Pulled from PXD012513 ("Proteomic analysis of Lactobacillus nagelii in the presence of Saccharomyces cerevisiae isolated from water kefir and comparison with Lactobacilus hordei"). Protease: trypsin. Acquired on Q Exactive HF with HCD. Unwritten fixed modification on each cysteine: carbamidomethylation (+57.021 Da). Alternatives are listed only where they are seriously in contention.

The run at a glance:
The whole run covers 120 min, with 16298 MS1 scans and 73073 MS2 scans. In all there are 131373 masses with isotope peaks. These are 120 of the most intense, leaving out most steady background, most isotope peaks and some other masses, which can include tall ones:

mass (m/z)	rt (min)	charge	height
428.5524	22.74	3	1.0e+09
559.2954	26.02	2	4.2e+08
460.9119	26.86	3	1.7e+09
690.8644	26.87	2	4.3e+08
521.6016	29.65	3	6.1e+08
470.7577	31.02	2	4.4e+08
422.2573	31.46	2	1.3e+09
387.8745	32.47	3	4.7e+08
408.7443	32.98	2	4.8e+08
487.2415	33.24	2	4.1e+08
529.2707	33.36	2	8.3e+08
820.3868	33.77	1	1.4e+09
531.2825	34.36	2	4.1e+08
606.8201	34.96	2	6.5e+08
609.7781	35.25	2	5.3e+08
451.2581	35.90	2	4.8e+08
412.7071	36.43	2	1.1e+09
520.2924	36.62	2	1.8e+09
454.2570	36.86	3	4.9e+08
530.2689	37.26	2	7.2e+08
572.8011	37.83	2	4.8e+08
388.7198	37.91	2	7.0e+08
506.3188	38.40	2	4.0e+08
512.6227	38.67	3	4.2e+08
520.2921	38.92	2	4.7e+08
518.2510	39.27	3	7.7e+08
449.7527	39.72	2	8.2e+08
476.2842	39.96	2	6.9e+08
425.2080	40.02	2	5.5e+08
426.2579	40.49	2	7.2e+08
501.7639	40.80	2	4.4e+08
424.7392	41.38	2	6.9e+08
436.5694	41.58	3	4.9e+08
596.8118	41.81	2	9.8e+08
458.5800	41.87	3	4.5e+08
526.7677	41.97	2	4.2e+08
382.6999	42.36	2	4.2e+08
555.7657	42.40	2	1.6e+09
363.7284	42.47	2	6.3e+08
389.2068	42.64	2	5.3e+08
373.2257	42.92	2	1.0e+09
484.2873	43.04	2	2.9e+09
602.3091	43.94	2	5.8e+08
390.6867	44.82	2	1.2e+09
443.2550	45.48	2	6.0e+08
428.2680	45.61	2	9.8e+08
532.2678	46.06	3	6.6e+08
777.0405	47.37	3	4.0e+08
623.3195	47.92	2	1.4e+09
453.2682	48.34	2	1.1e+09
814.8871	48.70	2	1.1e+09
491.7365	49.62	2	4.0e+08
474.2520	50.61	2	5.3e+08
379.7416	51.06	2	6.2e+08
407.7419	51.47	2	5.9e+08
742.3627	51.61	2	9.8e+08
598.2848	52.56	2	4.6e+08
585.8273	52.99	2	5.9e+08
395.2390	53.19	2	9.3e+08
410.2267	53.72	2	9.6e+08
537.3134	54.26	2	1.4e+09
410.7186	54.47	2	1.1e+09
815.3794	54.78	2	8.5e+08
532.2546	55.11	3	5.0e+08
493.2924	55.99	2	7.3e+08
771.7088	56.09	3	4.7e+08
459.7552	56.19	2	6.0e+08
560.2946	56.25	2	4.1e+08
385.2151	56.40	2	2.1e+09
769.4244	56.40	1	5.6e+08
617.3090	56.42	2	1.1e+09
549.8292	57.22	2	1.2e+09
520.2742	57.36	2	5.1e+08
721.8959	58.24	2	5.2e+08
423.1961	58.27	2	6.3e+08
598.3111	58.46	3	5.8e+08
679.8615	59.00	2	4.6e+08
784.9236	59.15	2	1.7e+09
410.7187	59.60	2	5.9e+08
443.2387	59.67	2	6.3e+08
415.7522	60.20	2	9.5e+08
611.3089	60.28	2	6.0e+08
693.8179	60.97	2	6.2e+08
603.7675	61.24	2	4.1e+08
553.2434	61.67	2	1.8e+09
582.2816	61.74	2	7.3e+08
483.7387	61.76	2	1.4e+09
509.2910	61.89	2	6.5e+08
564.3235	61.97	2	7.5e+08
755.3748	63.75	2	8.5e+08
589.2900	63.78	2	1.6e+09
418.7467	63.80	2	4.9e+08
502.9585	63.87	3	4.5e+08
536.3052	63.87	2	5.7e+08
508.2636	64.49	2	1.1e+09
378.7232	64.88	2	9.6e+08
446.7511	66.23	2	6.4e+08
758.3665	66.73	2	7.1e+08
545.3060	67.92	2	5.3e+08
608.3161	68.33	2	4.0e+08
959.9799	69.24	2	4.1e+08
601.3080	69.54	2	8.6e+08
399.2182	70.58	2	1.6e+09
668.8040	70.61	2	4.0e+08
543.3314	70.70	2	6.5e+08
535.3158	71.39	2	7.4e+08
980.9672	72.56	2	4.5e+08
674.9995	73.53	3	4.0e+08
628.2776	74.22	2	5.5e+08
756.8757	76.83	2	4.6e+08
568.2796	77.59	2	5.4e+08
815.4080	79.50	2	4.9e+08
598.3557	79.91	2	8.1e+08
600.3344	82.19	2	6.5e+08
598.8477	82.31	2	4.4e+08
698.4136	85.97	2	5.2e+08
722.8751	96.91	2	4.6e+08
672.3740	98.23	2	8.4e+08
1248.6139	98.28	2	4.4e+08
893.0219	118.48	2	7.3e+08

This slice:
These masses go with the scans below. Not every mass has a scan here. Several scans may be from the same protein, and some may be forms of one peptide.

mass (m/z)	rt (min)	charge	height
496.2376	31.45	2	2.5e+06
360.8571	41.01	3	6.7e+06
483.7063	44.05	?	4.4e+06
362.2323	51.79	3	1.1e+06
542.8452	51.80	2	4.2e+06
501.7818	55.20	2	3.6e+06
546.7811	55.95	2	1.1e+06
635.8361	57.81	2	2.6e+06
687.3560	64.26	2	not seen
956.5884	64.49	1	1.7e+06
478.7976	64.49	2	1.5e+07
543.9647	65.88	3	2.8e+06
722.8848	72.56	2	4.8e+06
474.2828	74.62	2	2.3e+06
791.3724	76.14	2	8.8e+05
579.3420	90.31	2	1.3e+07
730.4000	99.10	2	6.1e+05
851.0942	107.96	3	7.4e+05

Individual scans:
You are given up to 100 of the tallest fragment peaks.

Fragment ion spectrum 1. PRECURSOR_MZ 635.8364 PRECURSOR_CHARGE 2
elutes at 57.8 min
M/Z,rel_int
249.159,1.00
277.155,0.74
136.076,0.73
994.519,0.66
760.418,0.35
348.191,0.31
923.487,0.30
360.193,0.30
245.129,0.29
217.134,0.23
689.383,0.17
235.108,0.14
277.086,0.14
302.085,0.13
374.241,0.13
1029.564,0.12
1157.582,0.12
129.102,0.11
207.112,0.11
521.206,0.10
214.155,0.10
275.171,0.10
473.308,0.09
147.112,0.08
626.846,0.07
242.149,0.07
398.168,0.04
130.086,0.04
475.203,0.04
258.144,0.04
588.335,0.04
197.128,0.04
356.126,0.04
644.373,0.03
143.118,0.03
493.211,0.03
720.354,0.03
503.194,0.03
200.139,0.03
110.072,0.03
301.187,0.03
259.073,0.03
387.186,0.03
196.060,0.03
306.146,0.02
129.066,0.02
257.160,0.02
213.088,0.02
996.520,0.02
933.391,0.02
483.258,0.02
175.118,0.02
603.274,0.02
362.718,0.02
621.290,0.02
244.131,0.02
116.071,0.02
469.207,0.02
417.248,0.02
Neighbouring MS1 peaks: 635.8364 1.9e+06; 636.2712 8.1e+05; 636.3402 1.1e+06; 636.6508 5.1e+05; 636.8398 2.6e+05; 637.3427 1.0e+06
Proposed peptide: IYAYATDVVQK
Reliability: almost certain
From: Hydroxyacid dehydrogenase (BSQ49_11500, A0A3Q8CEN8, Liquorilactobacillus hordei)
Fragment matches: [(129.102, "y1-H2O"), (130.086, "y1-NH3"), (136.076, "Imm-Y"), (147.112, "y1"), (207.112, "YA-CO internal"), (235.108, "YA internal"), (249.159, "a2"), (257.160, "y2-H2O"), (258.144, "y2-NH3"), (275.171, "y2"), (277.155, "b2"), (306.146, "AYA internal"), (348.191, "b3"), (374.241, "y3"), (387.186, "ATDV internal"), (398.168, "YAY internal"), (469.207, "YAYA internal"), (473.308, "y4"), (588.335, "y5"), (689.383, "y6"), (760.418, "y7"), (923.487, "y8"), (994.519, "y9"), (1157.582, "y10")]

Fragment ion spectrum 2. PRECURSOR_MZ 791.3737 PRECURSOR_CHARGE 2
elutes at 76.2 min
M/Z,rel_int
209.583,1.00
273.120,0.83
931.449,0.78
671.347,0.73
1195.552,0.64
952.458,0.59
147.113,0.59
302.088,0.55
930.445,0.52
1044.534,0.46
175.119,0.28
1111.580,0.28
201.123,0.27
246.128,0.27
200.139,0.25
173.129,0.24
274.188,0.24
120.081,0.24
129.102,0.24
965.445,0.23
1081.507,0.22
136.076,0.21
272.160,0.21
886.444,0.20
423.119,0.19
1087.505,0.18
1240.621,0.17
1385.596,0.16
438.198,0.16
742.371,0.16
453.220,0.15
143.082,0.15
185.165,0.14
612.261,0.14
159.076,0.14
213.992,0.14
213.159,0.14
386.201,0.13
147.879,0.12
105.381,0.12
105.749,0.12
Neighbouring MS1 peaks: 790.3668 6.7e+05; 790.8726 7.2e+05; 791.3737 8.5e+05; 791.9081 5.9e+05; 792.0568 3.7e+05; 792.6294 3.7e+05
Proposed peptide: TGNLNESDFDEVIK as its M+1 isotope
Reliability: highly likely
From: Putative hemin import ATP-binding protein HrtA (BSQ49_02245, A0A3S6QNE2, Liquorilactobacillus hordei)
Fragment matches: [(120.081, "Imm-F"), (129.102, "y1-H2O"), (147.113, "y1"), (159.076, "b2"), (273.120, "b3"), (386.201, "b4"), (612.261, "b6-NH3"), (952.458, "y8"), (1081.507, "y9"), (1195.552, "y10")]

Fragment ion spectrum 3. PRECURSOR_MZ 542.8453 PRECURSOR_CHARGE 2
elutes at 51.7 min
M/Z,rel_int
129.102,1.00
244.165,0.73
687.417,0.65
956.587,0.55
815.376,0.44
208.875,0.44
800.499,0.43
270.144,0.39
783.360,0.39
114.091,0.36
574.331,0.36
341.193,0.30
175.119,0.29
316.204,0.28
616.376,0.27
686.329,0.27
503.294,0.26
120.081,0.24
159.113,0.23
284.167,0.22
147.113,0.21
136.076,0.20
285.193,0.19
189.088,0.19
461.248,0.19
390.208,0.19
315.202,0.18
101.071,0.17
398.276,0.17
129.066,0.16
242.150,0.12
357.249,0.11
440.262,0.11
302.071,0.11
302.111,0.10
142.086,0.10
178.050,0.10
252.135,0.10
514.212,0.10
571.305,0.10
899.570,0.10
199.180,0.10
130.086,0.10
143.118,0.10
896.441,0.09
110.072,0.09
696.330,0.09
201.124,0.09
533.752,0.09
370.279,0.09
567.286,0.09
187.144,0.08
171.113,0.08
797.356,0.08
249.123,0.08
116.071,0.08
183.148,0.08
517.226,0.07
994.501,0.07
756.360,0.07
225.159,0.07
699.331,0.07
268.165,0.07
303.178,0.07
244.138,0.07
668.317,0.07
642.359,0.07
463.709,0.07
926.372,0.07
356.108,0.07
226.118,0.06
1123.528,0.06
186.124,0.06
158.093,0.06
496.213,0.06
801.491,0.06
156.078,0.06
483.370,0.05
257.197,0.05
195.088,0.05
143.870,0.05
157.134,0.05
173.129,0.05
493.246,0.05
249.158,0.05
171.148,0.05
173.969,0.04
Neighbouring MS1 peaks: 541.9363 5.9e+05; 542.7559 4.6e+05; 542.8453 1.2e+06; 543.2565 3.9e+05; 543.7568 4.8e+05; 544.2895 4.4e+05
Proposed peptide: KGVILLNTAR
Reliability: almost certain
From: Hydroxyacid dehydrogenase (BSQ49_11500, A0A3Q8CEN8, Liquorilactobacillus hordei)
Fragment matches: [(158.093, "y1-NH3"), (175.119, "y1"), (186.124, "b2"), (257.197, "a3"), (268.165, "b3-NH3"), (285.193, "b3"), (370.279, "a4"), (398.276, "b4"), (461.248, "y4"), (574.331, "y5"), (687.417, "y6"), (800.499, "y7"), (899.570, "y8"), (956.587, "y9")]

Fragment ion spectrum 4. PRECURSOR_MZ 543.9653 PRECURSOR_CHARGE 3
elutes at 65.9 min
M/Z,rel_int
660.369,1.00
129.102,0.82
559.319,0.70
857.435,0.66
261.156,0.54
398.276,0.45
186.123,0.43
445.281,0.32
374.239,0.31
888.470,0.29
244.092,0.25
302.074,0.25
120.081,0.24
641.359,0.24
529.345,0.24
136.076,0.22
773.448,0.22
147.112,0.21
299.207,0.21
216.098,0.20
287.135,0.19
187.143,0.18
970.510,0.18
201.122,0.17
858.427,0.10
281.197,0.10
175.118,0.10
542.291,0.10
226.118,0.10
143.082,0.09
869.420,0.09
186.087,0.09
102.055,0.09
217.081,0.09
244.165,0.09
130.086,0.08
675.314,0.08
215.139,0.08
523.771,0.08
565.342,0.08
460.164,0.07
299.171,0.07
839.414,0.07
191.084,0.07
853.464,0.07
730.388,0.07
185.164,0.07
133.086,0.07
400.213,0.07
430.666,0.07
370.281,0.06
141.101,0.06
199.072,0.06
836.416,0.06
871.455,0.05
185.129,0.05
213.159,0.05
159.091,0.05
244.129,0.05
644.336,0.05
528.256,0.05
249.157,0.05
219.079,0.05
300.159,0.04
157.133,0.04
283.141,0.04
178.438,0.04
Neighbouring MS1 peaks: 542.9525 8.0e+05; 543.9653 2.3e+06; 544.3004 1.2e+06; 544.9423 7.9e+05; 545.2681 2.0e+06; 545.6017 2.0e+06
Proposed peptide: GKLVNETDLTNALNK
Reliability: almost certain
From: Hydroxyacid dehydrogenase (BSQ49_11500, A0A3Q8CEN8, Liquorilactobacillus hordei)
Fragment matches: [(102.055, "Imm-E"), (129.102, "y1-H2O"), (130.086, "y1-NH3"), (141.101, "b3-H2O(2+)"), (147.112, "y1"), (157.133, "AL-CO internal"), (185.129, "AL internal"), (185.164, "LV-CO internal"), (186.087, "NA internal"), (186.123, "b2"), (187.143, "LT-CO internal"), (199.072, "TD-H2O internal"), (213.159, "LV internal"), (215.139, "LT internal"), (216.098, "TN internal"), (217.081, "TD internal"), (244.092, "NE internal"), (244.129, "y2-NH3"), (261.156, "y2"), (281.197, "b3-H2O"), (287.135, "TNA internal"), (299.171, "NAL internal"), (299.207, "b3"), (370.281, "a4"), (374.239, "y3"), (398.276, "b4"), (445.281, "y4"), (460.164, "NETD internal"), (542.291, "y5-NH3"), (559.319, "y5"), (641.359, "b6"), (660.369, "y6"), (773.448, "y7"), (839.414, "b8-H2O"), (857.435, "b8"), (871.455, "y8-NH3"), (888.470, "y8"), (970.510, "b9")]

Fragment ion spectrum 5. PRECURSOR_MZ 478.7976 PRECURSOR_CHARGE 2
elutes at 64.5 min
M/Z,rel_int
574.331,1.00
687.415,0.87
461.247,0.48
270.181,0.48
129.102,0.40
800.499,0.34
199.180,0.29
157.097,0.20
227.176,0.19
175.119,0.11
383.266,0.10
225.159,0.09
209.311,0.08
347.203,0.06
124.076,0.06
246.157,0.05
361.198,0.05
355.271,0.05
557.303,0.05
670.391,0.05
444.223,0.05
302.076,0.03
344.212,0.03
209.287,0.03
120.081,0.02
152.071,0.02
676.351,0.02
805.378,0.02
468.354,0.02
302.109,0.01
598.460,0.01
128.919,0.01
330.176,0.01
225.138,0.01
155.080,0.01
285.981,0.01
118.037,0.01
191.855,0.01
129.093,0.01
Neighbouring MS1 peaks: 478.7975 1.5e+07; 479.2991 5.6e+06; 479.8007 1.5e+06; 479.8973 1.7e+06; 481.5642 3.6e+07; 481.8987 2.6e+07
Relative to scan 3, the neutral mass is about 128.10 Da lighter. The peaks in common include that scan's y1, y4, y5, y6 and y7. Moved by the same mass: scan 3's b3 to 157.097 (b2 here), b4 to 270.181 (b3 here).
Proposed peptide: GVILLNTAR
Reliability: almost certain
From: Hydroxyacid dehydrogenase (BSQ49_11500, A0A3Q8CEN8, Liquorilactobacillus hordei)
Fragment matches: [(129.102, "a2"), (157.097, "b2"), (175.119, "y1"), (199.180, "IL-CO internal"), (227.176, "IL internal"), (246.157, "y2"), (270.181, "b3"), (330.176, "y3-NH3"), (344.212, "y6(2+)"), (347.203, "y3"), (355.271, "a4"), (383.266, "b4"), (444.223, "y4-NH3"), (461.247, "y4"), (557.303, "y5-NH3"), (574.331, "y5"), (670.391, "y6-NH3"), (687.415, "y6"), (800.499, "y7")]

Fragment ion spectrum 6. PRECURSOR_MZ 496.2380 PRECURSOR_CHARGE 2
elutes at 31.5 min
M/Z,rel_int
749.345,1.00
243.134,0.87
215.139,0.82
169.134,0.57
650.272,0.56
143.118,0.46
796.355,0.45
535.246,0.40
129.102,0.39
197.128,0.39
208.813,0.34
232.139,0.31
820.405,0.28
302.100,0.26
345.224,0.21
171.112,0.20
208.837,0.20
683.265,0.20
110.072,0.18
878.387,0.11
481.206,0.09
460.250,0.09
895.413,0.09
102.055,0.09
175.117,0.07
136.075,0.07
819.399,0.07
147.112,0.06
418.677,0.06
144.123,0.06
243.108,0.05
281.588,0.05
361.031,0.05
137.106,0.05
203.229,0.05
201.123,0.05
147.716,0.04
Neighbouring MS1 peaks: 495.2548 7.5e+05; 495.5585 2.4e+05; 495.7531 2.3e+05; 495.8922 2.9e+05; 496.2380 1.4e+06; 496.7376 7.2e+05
Proposed peptide: LEVDSTDGR
Reliability: almost certain
From: MarR family transcriptional regulator (BSQ49_05905, A0A3Q8C9F8, Liquorilactobacillus hordei)
Fragment matches: [(102.055, "Imm-E"), (175.117, "y1"), (215.139, "a2"), (232.139, "y2"), (243.134, "b2"), (535.246, "y5"), (650.272, "y6"), (749.345, "y7"), (878.387, "y8")]

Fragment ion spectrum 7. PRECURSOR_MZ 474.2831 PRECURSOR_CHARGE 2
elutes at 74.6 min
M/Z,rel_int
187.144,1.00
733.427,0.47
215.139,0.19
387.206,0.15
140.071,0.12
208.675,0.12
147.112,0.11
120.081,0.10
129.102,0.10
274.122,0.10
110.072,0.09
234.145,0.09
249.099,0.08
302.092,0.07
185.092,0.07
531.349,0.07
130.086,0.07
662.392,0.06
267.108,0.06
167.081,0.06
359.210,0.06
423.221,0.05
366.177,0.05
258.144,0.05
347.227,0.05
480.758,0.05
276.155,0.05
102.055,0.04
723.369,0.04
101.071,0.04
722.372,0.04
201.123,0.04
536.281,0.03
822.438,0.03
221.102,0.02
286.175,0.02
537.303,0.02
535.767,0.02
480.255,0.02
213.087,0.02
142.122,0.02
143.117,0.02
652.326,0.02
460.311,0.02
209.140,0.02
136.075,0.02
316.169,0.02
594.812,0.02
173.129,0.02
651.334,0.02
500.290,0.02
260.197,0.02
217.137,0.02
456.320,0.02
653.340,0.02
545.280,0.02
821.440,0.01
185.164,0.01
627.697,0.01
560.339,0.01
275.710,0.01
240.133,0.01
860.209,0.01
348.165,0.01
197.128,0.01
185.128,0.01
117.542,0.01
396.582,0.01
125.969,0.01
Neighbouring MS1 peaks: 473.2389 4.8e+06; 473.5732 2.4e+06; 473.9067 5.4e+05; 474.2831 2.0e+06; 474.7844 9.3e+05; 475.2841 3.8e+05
Proposed peptide: TIAMALISK
Reliability: almost certain
From: phosphoenolpyruvate--glycerone phosphotransferase (BSQ49_10420, A0A3S6QS47, Liquorilactobacillus hordei)
Fragment matches: [(129.102, "y1-H2O"), (130.086, "y1-NH3"), (147.112, "y1"), (173.129, "IS-CO internal"), (185.128, "IA internal"), (187.144, "a2"), (197.128, "b2-H2O"), (201.123, "IS internal"), (215.139, "b2"), (234.145, "y2"), (274.122, "AMA internal"), (286.175, "b3"), (316.169, "IAM internal"), (347.227, "y3"), (387.206, "IAMA internal"), (460.311, "y4"), (531.349, "y5"), (662.392, "y6"), (733.427, "y7")]
Likely co-fragmented peptide: ETVEHVADLFEK, 3+, precursor 472.90. Ions: y2 276.155, y3 423.221, y5 651.334, y6 722.372, y7 821.440

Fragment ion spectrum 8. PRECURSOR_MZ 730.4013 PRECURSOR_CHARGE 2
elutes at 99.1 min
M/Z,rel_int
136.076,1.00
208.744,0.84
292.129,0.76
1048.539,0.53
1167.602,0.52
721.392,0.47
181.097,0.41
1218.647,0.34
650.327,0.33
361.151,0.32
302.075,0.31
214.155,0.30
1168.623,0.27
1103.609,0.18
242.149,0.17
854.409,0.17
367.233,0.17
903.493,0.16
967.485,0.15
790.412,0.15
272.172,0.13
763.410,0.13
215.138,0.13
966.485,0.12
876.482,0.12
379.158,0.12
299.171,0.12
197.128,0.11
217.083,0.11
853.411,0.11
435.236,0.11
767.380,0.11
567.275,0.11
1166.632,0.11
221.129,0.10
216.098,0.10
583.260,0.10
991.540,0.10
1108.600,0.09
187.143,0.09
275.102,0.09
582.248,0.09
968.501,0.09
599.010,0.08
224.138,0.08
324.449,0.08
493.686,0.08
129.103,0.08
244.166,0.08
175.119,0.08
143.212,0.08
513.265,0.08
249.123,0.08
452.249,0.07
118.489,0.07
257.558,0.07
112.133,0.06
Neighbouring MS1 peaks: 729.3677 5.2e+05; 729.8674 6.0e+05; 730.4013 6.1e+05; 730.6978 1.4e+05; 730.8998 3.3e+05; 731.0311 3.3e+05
Proposed peptide: QLGIGDLLSQYPR
Reliability: almost certain
From: Putative hemin import ATP-binding protein HrtA (BSQ49_02245, A0A3S6QNE2, Liquorilactobacillus hordei)
Fragment matches: [(136.076, "Imm-Y"), (175.119, "y1"), (214.155, "a2"), (224.138, "b2-H2O"), (242.149, "b2"), (272.172, "y2"), (299.171, "b3"), (435.236, "y3"), (452.249, "b5-NH3"), (567.275, "b6-NH3"), (650.327, "y5"), (721.392, "p-H2O(2+)"), (763.410, "y6"), (1048.539, "y9"), (1218.647, "y11")]

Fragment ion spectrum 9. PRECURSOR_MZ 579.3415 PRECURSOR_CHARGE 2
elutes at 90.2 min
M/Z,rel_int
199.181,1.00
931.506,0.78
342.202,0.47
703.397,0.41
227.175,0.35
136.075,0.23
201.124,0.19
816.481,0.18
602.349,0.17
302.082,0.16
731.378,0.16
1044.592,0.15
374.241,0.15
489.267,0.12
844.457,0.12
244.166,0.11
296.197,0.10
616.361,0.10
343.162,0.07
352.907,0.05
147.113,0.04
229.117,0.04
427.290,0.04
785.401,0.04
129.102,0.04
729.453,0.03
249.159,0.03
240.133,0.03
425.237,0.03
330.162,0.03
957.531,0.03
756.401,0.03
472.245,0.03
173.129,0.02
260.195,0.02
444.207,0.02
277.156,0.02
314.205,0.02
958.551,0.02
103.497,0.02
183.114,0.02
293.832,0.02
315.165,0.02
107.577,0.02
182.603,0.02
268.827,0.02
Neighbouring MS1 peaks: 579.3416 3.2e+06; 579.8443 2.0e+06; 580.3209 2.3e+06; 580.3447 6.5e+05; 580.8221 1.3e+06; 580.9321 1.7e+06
Proposed peptide: LLDITIDNIK
Reliability: almost certain
From: Hydroxyacid dehydrogenase (BSQ49_11500, A0A3Q8CEN8, Liquorilactobacillus hordei)
Fragment matches: [(129.102, "y1-H2O"), (147.113, "y1"), (199.181, "a2"), (201.124, "LD-CO internal"), (227.175, "b2"), (229.117, "LD internal"), (260.195, "y2"), (314.205, "a3"), (342.202, "b3"), (343.162, "IDN internal"), (374.241, "y3"), (444.207, "TIDN internal"), (472.245, "y4-NH3"), (489.267, "y4"), (602.349, "y5"), (703.397, "y6"), (816.481, "y7"), (931.506, "y8"), (1044.592, "y9")]

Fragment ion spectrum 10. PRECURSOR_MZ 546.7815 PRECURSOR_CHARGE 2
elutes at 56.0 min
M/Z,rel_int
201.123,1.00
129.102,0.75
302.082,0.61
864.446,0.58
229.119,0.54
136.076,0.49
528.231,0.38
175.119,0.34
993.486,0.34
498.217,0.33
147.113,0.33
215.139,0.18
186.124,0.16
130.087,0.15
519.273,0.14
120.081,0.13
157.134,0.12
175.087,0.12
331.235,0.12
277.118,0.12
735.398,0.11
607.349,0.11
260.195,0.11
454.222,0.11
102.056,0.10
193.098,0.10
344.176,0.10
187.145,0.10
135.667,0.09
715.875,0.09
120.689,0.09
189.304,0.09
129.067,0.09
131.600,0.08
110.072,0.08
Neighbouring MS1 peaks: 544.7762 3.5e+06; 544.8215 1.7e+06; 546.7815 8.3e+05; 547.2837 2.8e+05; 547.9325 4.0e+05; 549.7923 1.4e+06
Proposed peptide: VEEQFELAK
Reliability: almost certain
From: Putative hemin import ATP-binding protein HrtA (BSQ49_02245, A0A3S6QNE2, Liquorilactobacillus hordei)
Fragment matches: [(102.056, "Imm-E"), (120.081, "Imm-F"), (129.102, "y1-H2O"), (130.087, "y1-NH3"), (147.113, "y1"), (201.123, "a2"), (229.119, "b2"), (277.118, "FE internal"), (331.235, "y3"), (607.349, "y5"), (735.398, "y6"), (864.446, "y7"), (993.486, "y8")]

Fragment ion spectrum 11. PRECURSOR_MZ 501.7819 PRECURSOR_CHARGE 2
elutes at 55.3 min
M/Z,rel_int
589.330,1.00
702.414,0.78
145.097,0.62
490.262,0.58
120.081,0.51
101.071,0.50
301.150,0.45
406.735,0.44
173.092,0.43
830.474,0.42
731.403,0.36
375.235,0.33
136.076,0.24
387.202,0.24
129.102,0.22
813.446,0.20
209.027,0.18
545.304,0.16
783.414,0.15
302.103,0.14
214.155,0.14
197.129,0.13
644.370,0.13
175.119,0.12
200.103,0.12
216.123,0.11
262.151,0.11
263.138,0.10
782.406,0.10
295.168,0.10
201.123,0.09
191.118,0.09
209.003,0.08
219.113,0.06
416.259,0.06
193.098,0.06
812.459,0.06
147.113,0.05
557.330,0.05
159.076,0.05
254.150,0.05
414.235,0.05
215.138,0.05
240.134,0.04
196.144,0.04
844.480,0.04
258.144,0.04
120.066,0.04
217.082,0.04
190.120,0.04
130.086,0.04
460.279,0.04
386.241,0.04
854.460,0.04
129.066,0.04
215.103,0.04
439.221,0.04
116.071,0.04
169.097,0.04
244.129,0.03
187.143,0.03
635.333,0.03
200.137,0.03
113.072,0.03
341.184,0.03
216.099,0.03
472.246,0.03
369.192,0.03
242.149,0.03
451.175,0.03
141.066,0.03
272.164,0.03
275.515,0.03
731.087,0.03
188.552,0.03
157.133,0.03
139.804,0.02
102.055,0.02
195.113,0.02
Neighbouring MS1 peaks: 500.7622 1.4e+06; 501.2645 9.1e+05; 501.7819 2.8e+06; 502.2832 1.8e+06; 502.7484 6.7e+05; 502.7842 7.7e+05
Proposed peptide: GTLSVEQIR
Reliability: highly likely
From: phosphoenolpyruvate--glycerone phosphotransferase (BSQ49_10420, A0A3S6QS47, Liquorilactobacillus hordei)
Fragment matches: [(101.071, "Imm-Q"), (102.055, "Imm-E"), (141.066, "b2-H2O"), (159.076, "b2"), (175.119, "y1"), (254.150, "b3-H2O"), (272.164, "b3"), (341.184, "b4-H2O"), (414.235, "y7-NH3(2+)"), (416.259, "y3"), (545.304, "y4"), (644.370, "y5"), (731.403, "y6"), (844.480, "y7")]

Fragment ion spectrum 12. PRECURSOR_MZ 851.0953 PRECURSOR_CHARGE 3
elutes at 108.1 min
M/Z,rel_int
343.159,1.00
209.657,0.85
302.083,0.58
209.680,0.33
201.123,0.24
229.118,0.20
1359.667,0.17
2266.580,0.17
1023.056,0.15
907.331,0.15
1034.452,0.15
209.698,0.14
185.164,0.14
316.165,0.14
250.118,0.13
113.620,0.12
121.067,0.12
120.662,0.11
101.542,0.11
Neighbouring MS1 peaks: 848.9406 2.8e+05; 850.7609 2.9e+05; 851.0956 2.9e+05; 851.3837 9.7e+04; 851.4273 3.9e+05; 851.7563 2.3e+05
Proposed peptide: VENLNDTTEKSKALESEIASSSAK
Reliability: about even
From: Structural maintenance of chromosomes protein 2 (SMC2, P38989, Saccharomyces cerevisiae), if the peptide is right
Fragment matches: [(201.123, "a2"), (229.118, "b2"), (343.159, "b3"), (1359.667, "b12")]

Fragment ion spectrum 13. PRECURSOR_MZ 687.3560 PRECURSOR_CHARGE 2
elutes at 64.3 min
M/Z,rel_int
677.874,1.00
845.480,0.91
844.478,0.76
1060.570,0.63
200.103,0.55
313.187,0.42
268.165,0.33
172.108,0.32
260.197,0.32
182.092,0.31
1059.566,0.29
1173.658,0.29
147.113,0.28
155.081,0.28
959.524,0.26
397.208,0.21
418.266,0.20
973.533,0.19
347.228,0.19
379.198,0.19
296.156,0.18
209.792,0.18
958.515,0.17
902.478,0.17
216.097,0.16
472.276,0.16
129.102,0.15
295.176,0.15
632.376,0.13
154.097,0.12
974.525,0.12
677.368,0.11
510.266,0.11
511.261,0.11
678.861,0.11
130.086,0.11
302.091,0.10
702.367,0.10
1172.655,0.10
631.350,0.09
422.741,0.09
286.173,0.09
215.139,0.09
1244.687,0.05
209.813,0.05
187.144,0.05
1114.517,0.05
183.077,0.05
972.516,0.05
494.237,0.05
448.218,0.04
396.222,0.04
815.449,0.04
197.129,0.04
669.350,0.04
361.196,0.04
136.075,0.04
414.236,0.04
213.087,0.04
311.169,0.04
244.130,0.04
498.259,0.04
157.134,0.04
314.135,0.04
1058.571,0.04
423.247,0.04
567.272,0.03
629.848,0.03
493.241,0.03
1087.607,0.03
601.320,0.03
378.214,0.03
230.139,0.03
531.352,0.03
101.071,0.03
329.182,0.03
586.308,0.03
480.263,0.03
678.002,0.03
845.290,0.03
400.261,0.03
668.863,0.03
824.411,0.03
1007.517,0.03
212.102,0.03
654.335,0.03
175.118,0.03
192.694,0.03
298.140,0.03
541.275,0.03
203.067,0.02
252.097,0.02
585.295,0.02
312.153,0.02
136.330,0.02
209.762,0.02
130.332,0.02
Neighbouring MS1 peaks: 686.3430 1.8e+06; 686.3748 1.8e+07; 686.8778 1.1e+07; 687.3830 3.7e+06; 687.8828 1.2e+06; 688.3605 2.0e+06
Proposed peptide: DSLDKLTEPDLK
Reliability: highly likely
From: phosphoenolpyruvate--glycerone phosphotransferase (BSQ49_10420, A0A3S6QS47, Liquorilactobacillus hordei)
Fragment matches: [(129.102, "y1-H2O"), (130.086, "y1-NH3"), (147.113, "y1"), (203.067, "b2"), (260.197, "y2"), (298.140, "b3-H2O"), (472.276, "y4"), (601.320, "y5"), (629.848, "y11(2+)"), (702.367, "y6"), (815.449, "y7"), (1058.571, "y9"), (1114.517, "b10")]
Likely co-fragmented peptide: QAITNPDTIASIK, 2+, precursor 686.38. Ions: b2 200.103, b3 313.187, y3 347.228, b4 414.236, y4 418.266, y5 531.352, y8 844.478, y9 958.515, y10 1059.566, y11 1172.655

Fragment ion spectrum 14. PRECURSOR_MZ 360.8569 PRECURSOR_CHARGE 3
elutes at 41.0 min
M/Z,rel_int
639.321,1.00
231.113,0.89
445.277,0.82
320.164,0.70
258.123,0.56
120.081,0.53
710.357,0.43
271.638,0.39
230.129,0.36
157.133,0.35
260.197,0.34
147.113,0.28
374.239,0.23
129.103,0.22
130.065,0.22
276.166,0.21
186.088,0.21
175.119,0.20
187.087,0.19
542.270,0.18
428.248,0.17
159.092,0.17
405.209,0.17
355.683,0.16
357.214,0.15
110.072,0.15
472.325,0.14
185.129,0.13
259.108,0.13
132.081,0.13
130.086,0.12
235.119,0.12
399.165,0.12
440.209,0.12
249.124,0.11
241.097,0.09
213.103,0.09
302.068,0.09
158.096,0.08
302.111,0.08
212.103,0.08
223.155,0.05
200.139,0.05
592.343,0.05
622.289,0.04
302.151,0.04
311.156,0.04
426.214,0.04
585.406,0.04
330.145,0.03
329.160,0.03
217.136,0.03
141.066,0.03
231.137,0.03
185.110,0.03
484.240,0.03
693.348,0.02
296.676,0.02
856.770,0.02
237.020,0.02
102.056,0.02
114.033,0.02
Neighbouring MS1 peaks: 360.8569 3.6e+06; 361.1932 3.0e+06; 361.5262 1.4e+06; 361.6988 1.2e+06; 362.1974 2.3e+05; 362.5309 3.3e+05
Proposed peptide: IAWAPHETR
Reliability: almost certain
From: Hydroxyacid dehydrogenase (BSQ49_11500, A0A3Q8CEN8, Liquorilactobacillus hordei)
Fragment matches: [(102.056, "Imm-E"), (110.072, "Imm-H"), (157.133, "a2"), (159.092, "Imm-W"), (175.119, "y1"), (185.129, "b2"), (271.638, "y4(2+)"), (276.166, "y2"), (311.156, "y5-H2O(2+)"), (320.164, "y5(2+)"), (329.160, "AWA internal"), (355.683, "y6(2+)"), (405.209, "y3"), (426.214, "AWAP internal"), (440.209, "y7-NH3(2+)"), (484.240, "y8(2+)"), (542.270, "y4"), (622.289, "y5-NH3"), (639.321, "y5"), (710.357, "y6")]

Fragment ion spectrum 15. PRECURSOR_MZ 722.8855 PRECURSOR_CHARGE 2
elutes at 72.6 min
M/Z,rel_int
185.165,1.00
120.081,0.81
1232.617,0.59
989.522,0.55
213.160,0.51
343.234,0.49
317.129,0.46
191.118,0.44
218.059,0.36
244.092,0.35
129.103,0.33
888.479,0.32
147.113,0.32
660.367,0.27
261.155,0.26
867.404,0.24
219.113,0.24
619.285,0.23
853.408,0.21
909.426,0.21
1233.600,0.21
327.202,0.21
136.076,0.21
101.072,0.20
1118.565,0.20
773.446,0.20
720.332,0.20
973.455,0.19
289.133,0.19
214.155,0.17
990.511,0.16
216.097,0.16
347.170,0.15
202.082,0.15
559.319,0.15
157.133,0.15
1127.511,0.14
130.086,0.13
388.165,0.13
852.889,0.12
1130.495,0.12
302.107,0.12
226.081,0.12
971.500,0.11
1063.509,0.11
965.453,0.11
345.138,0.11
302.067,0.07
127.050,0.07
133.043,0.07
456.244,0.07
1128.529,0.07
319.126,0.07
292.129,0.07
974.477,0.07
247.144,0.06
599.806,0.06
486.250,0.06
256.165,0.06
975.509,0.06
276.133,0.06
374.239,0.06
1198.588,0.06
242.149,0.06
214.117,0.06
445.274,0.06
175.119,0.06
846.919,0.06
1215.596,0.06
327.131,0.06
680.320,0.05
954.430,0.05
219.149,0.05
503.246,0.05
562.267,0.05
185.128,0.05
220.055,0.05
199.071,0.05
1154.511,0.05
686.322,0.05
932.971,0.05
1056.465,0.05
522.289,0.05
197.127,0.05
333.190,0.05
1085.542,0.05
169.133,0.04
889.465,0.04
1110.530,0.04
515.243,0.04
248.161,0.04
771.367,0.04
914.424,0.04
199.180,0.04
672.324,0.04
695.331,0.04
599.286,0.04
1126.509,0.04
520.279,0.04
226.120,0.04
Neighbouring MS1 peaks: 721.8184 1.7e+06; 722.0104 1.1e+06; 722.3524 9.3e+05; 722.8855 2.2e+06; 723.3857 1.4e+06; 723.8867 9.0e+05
Against scan 4, the neutral mass is about 185.12 Da lighter. Shared peaks include that scan's y1, y2, y3, y4, y5, y6, y7 and y8. Shifted by that mass: that scan's b4 to 213.160 (b2 here), b6 to 456.244 (b4 here), b8 to 672.324 (b6 here).
Proposed peptide: LVNETDLTNALNK
Reliability: almost certain
From: Hydroxyacid dehydrogenase (BSQ49_11500, A0A3Q8CEN8, Liquorilactobacillus hordei)
Fragment matches: [(129.103, "y1-H2O"), (130.086, "y1-NH3"), (147.113, "y1"), (185.165, "a2"), (213.160, "b2"), (261.155, "y2"), (327.131, "NET-H2O internal"), (327.202, "b3"), (345.138, "NET internal"), (374.239, "y3"), (445.274, "y4"), (456.244, "b4"), (559.319, "y5"), (660.367, "y6"), (672.324, "b6"), (773.446, "y7"), (888.479, "y8"), (989.522, "y9"), (1118.565, "y10"), (1215.596, "y11-NH3"), (1232.617, "y11")]

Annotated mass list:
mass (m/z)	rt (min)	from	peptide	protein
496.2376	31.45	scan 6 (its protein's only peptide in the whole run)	LEVDSTDGR	MarR family transcriptional regulator (A0A3Q8C9F8) (rests on one peptide)
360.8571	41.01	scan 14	IAWAPHETR	Hydroxyacid dehydrogenase (A0A3Q8CEN8)
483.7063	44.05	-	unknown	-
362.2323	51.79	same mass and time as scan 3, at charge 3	KGVILLNTAR	Hydroxyacid dehydrogenase (A0A3Q8CEN8)
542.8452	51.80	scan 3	KGVILLNTAR	Hydroxyacid dehydrogenase (A0A3Q8CEN8)
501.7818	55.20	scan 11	GTLSVEQIR	phosphoenolpyruvate--glycerone phosphotransferase (A0A3S6QS47)
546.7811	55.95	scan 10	VEEQFELAK	Putative hemin import ATP-binding protein HrtA (A0A3S6QNE2)
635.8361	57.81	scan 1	IYAYATDVVQK	Hydroxyacid dehydrogenase (A0A3Q8CEN8)
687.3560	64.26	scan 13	DSLDKLTEPDLK	phosphoenolpyruvate--glycerone phosphotransferase (A0A3S6QS47)
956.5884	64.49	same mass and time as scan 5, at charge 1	GVILLNTAR	Hydroxyacid dehydrogenase (A0A3Q8CEN8)
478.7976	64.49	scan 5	GVILLNTAR	Hydroxyacid dehydrogenase (A0A3Q8CEN8)
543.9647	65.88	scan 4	GKLVNETDLTNALNK	Hydroxyacid dehydrogenase (A0A3Q8CEN8)
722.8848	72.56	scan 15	LVNETDLTNALNK	Hydroxyacid dehydrogenase (A0A3Q8CEN8)
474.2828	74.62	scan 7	TIAMALISK	phosphoenolpyruvate--glycerone phosphotransferase (A0A3S6QS47)
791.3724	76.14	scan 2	TGNLNESDFDEVIK as its M+1 isotope	Putative hemin import ATP-binding protein HrtA (A0A3S6QNE2)
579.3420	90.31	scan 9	LLDITIDNIK	Hydroxyacid dehydrogenase (A0A3Q8CEN8)
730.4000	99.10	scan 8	QLGIGDLLSQYPR	Putative hemin import ATP-binding protein HrtA (A0A3S6QNE2)
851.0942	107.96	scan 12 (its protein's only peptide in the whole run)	VENLNDTTEKSKALESEIASSSAK (uncertain)	SMC2, if the peptide is right (rests on one peptide)

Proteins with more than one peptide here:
- Scans 1, 3, 4, 5, 9, 14 and 15: 7 peptides of Hydroxyacid dehydrogenase (BSQ49_11500, A0A3Q8CEN8, Liquorilactobacillus hordei). These scans cover residues 229-253, 256-266, 287-295 and 298-307 of its 319 residues.
- Scans 2, 8 and 10: 3 peptides of Putative hemin import ATP-binding protein HrtA (BSQ49_02245, A0A3S6QNE2, Liquorilactobacillus hordei). These scans cover residues 102-110 and 115-141 of its 223 residues.
- Scans 7, 11 and 13: 3 peptides of phosphoenolpyruvate--glycerone phosphotransferase (BSQ49_10420, A0A3S6QS47, Liquorilactobacillus hordei). These scans cover residues 51-62, 67-75 and 139-147 of its 195 residues.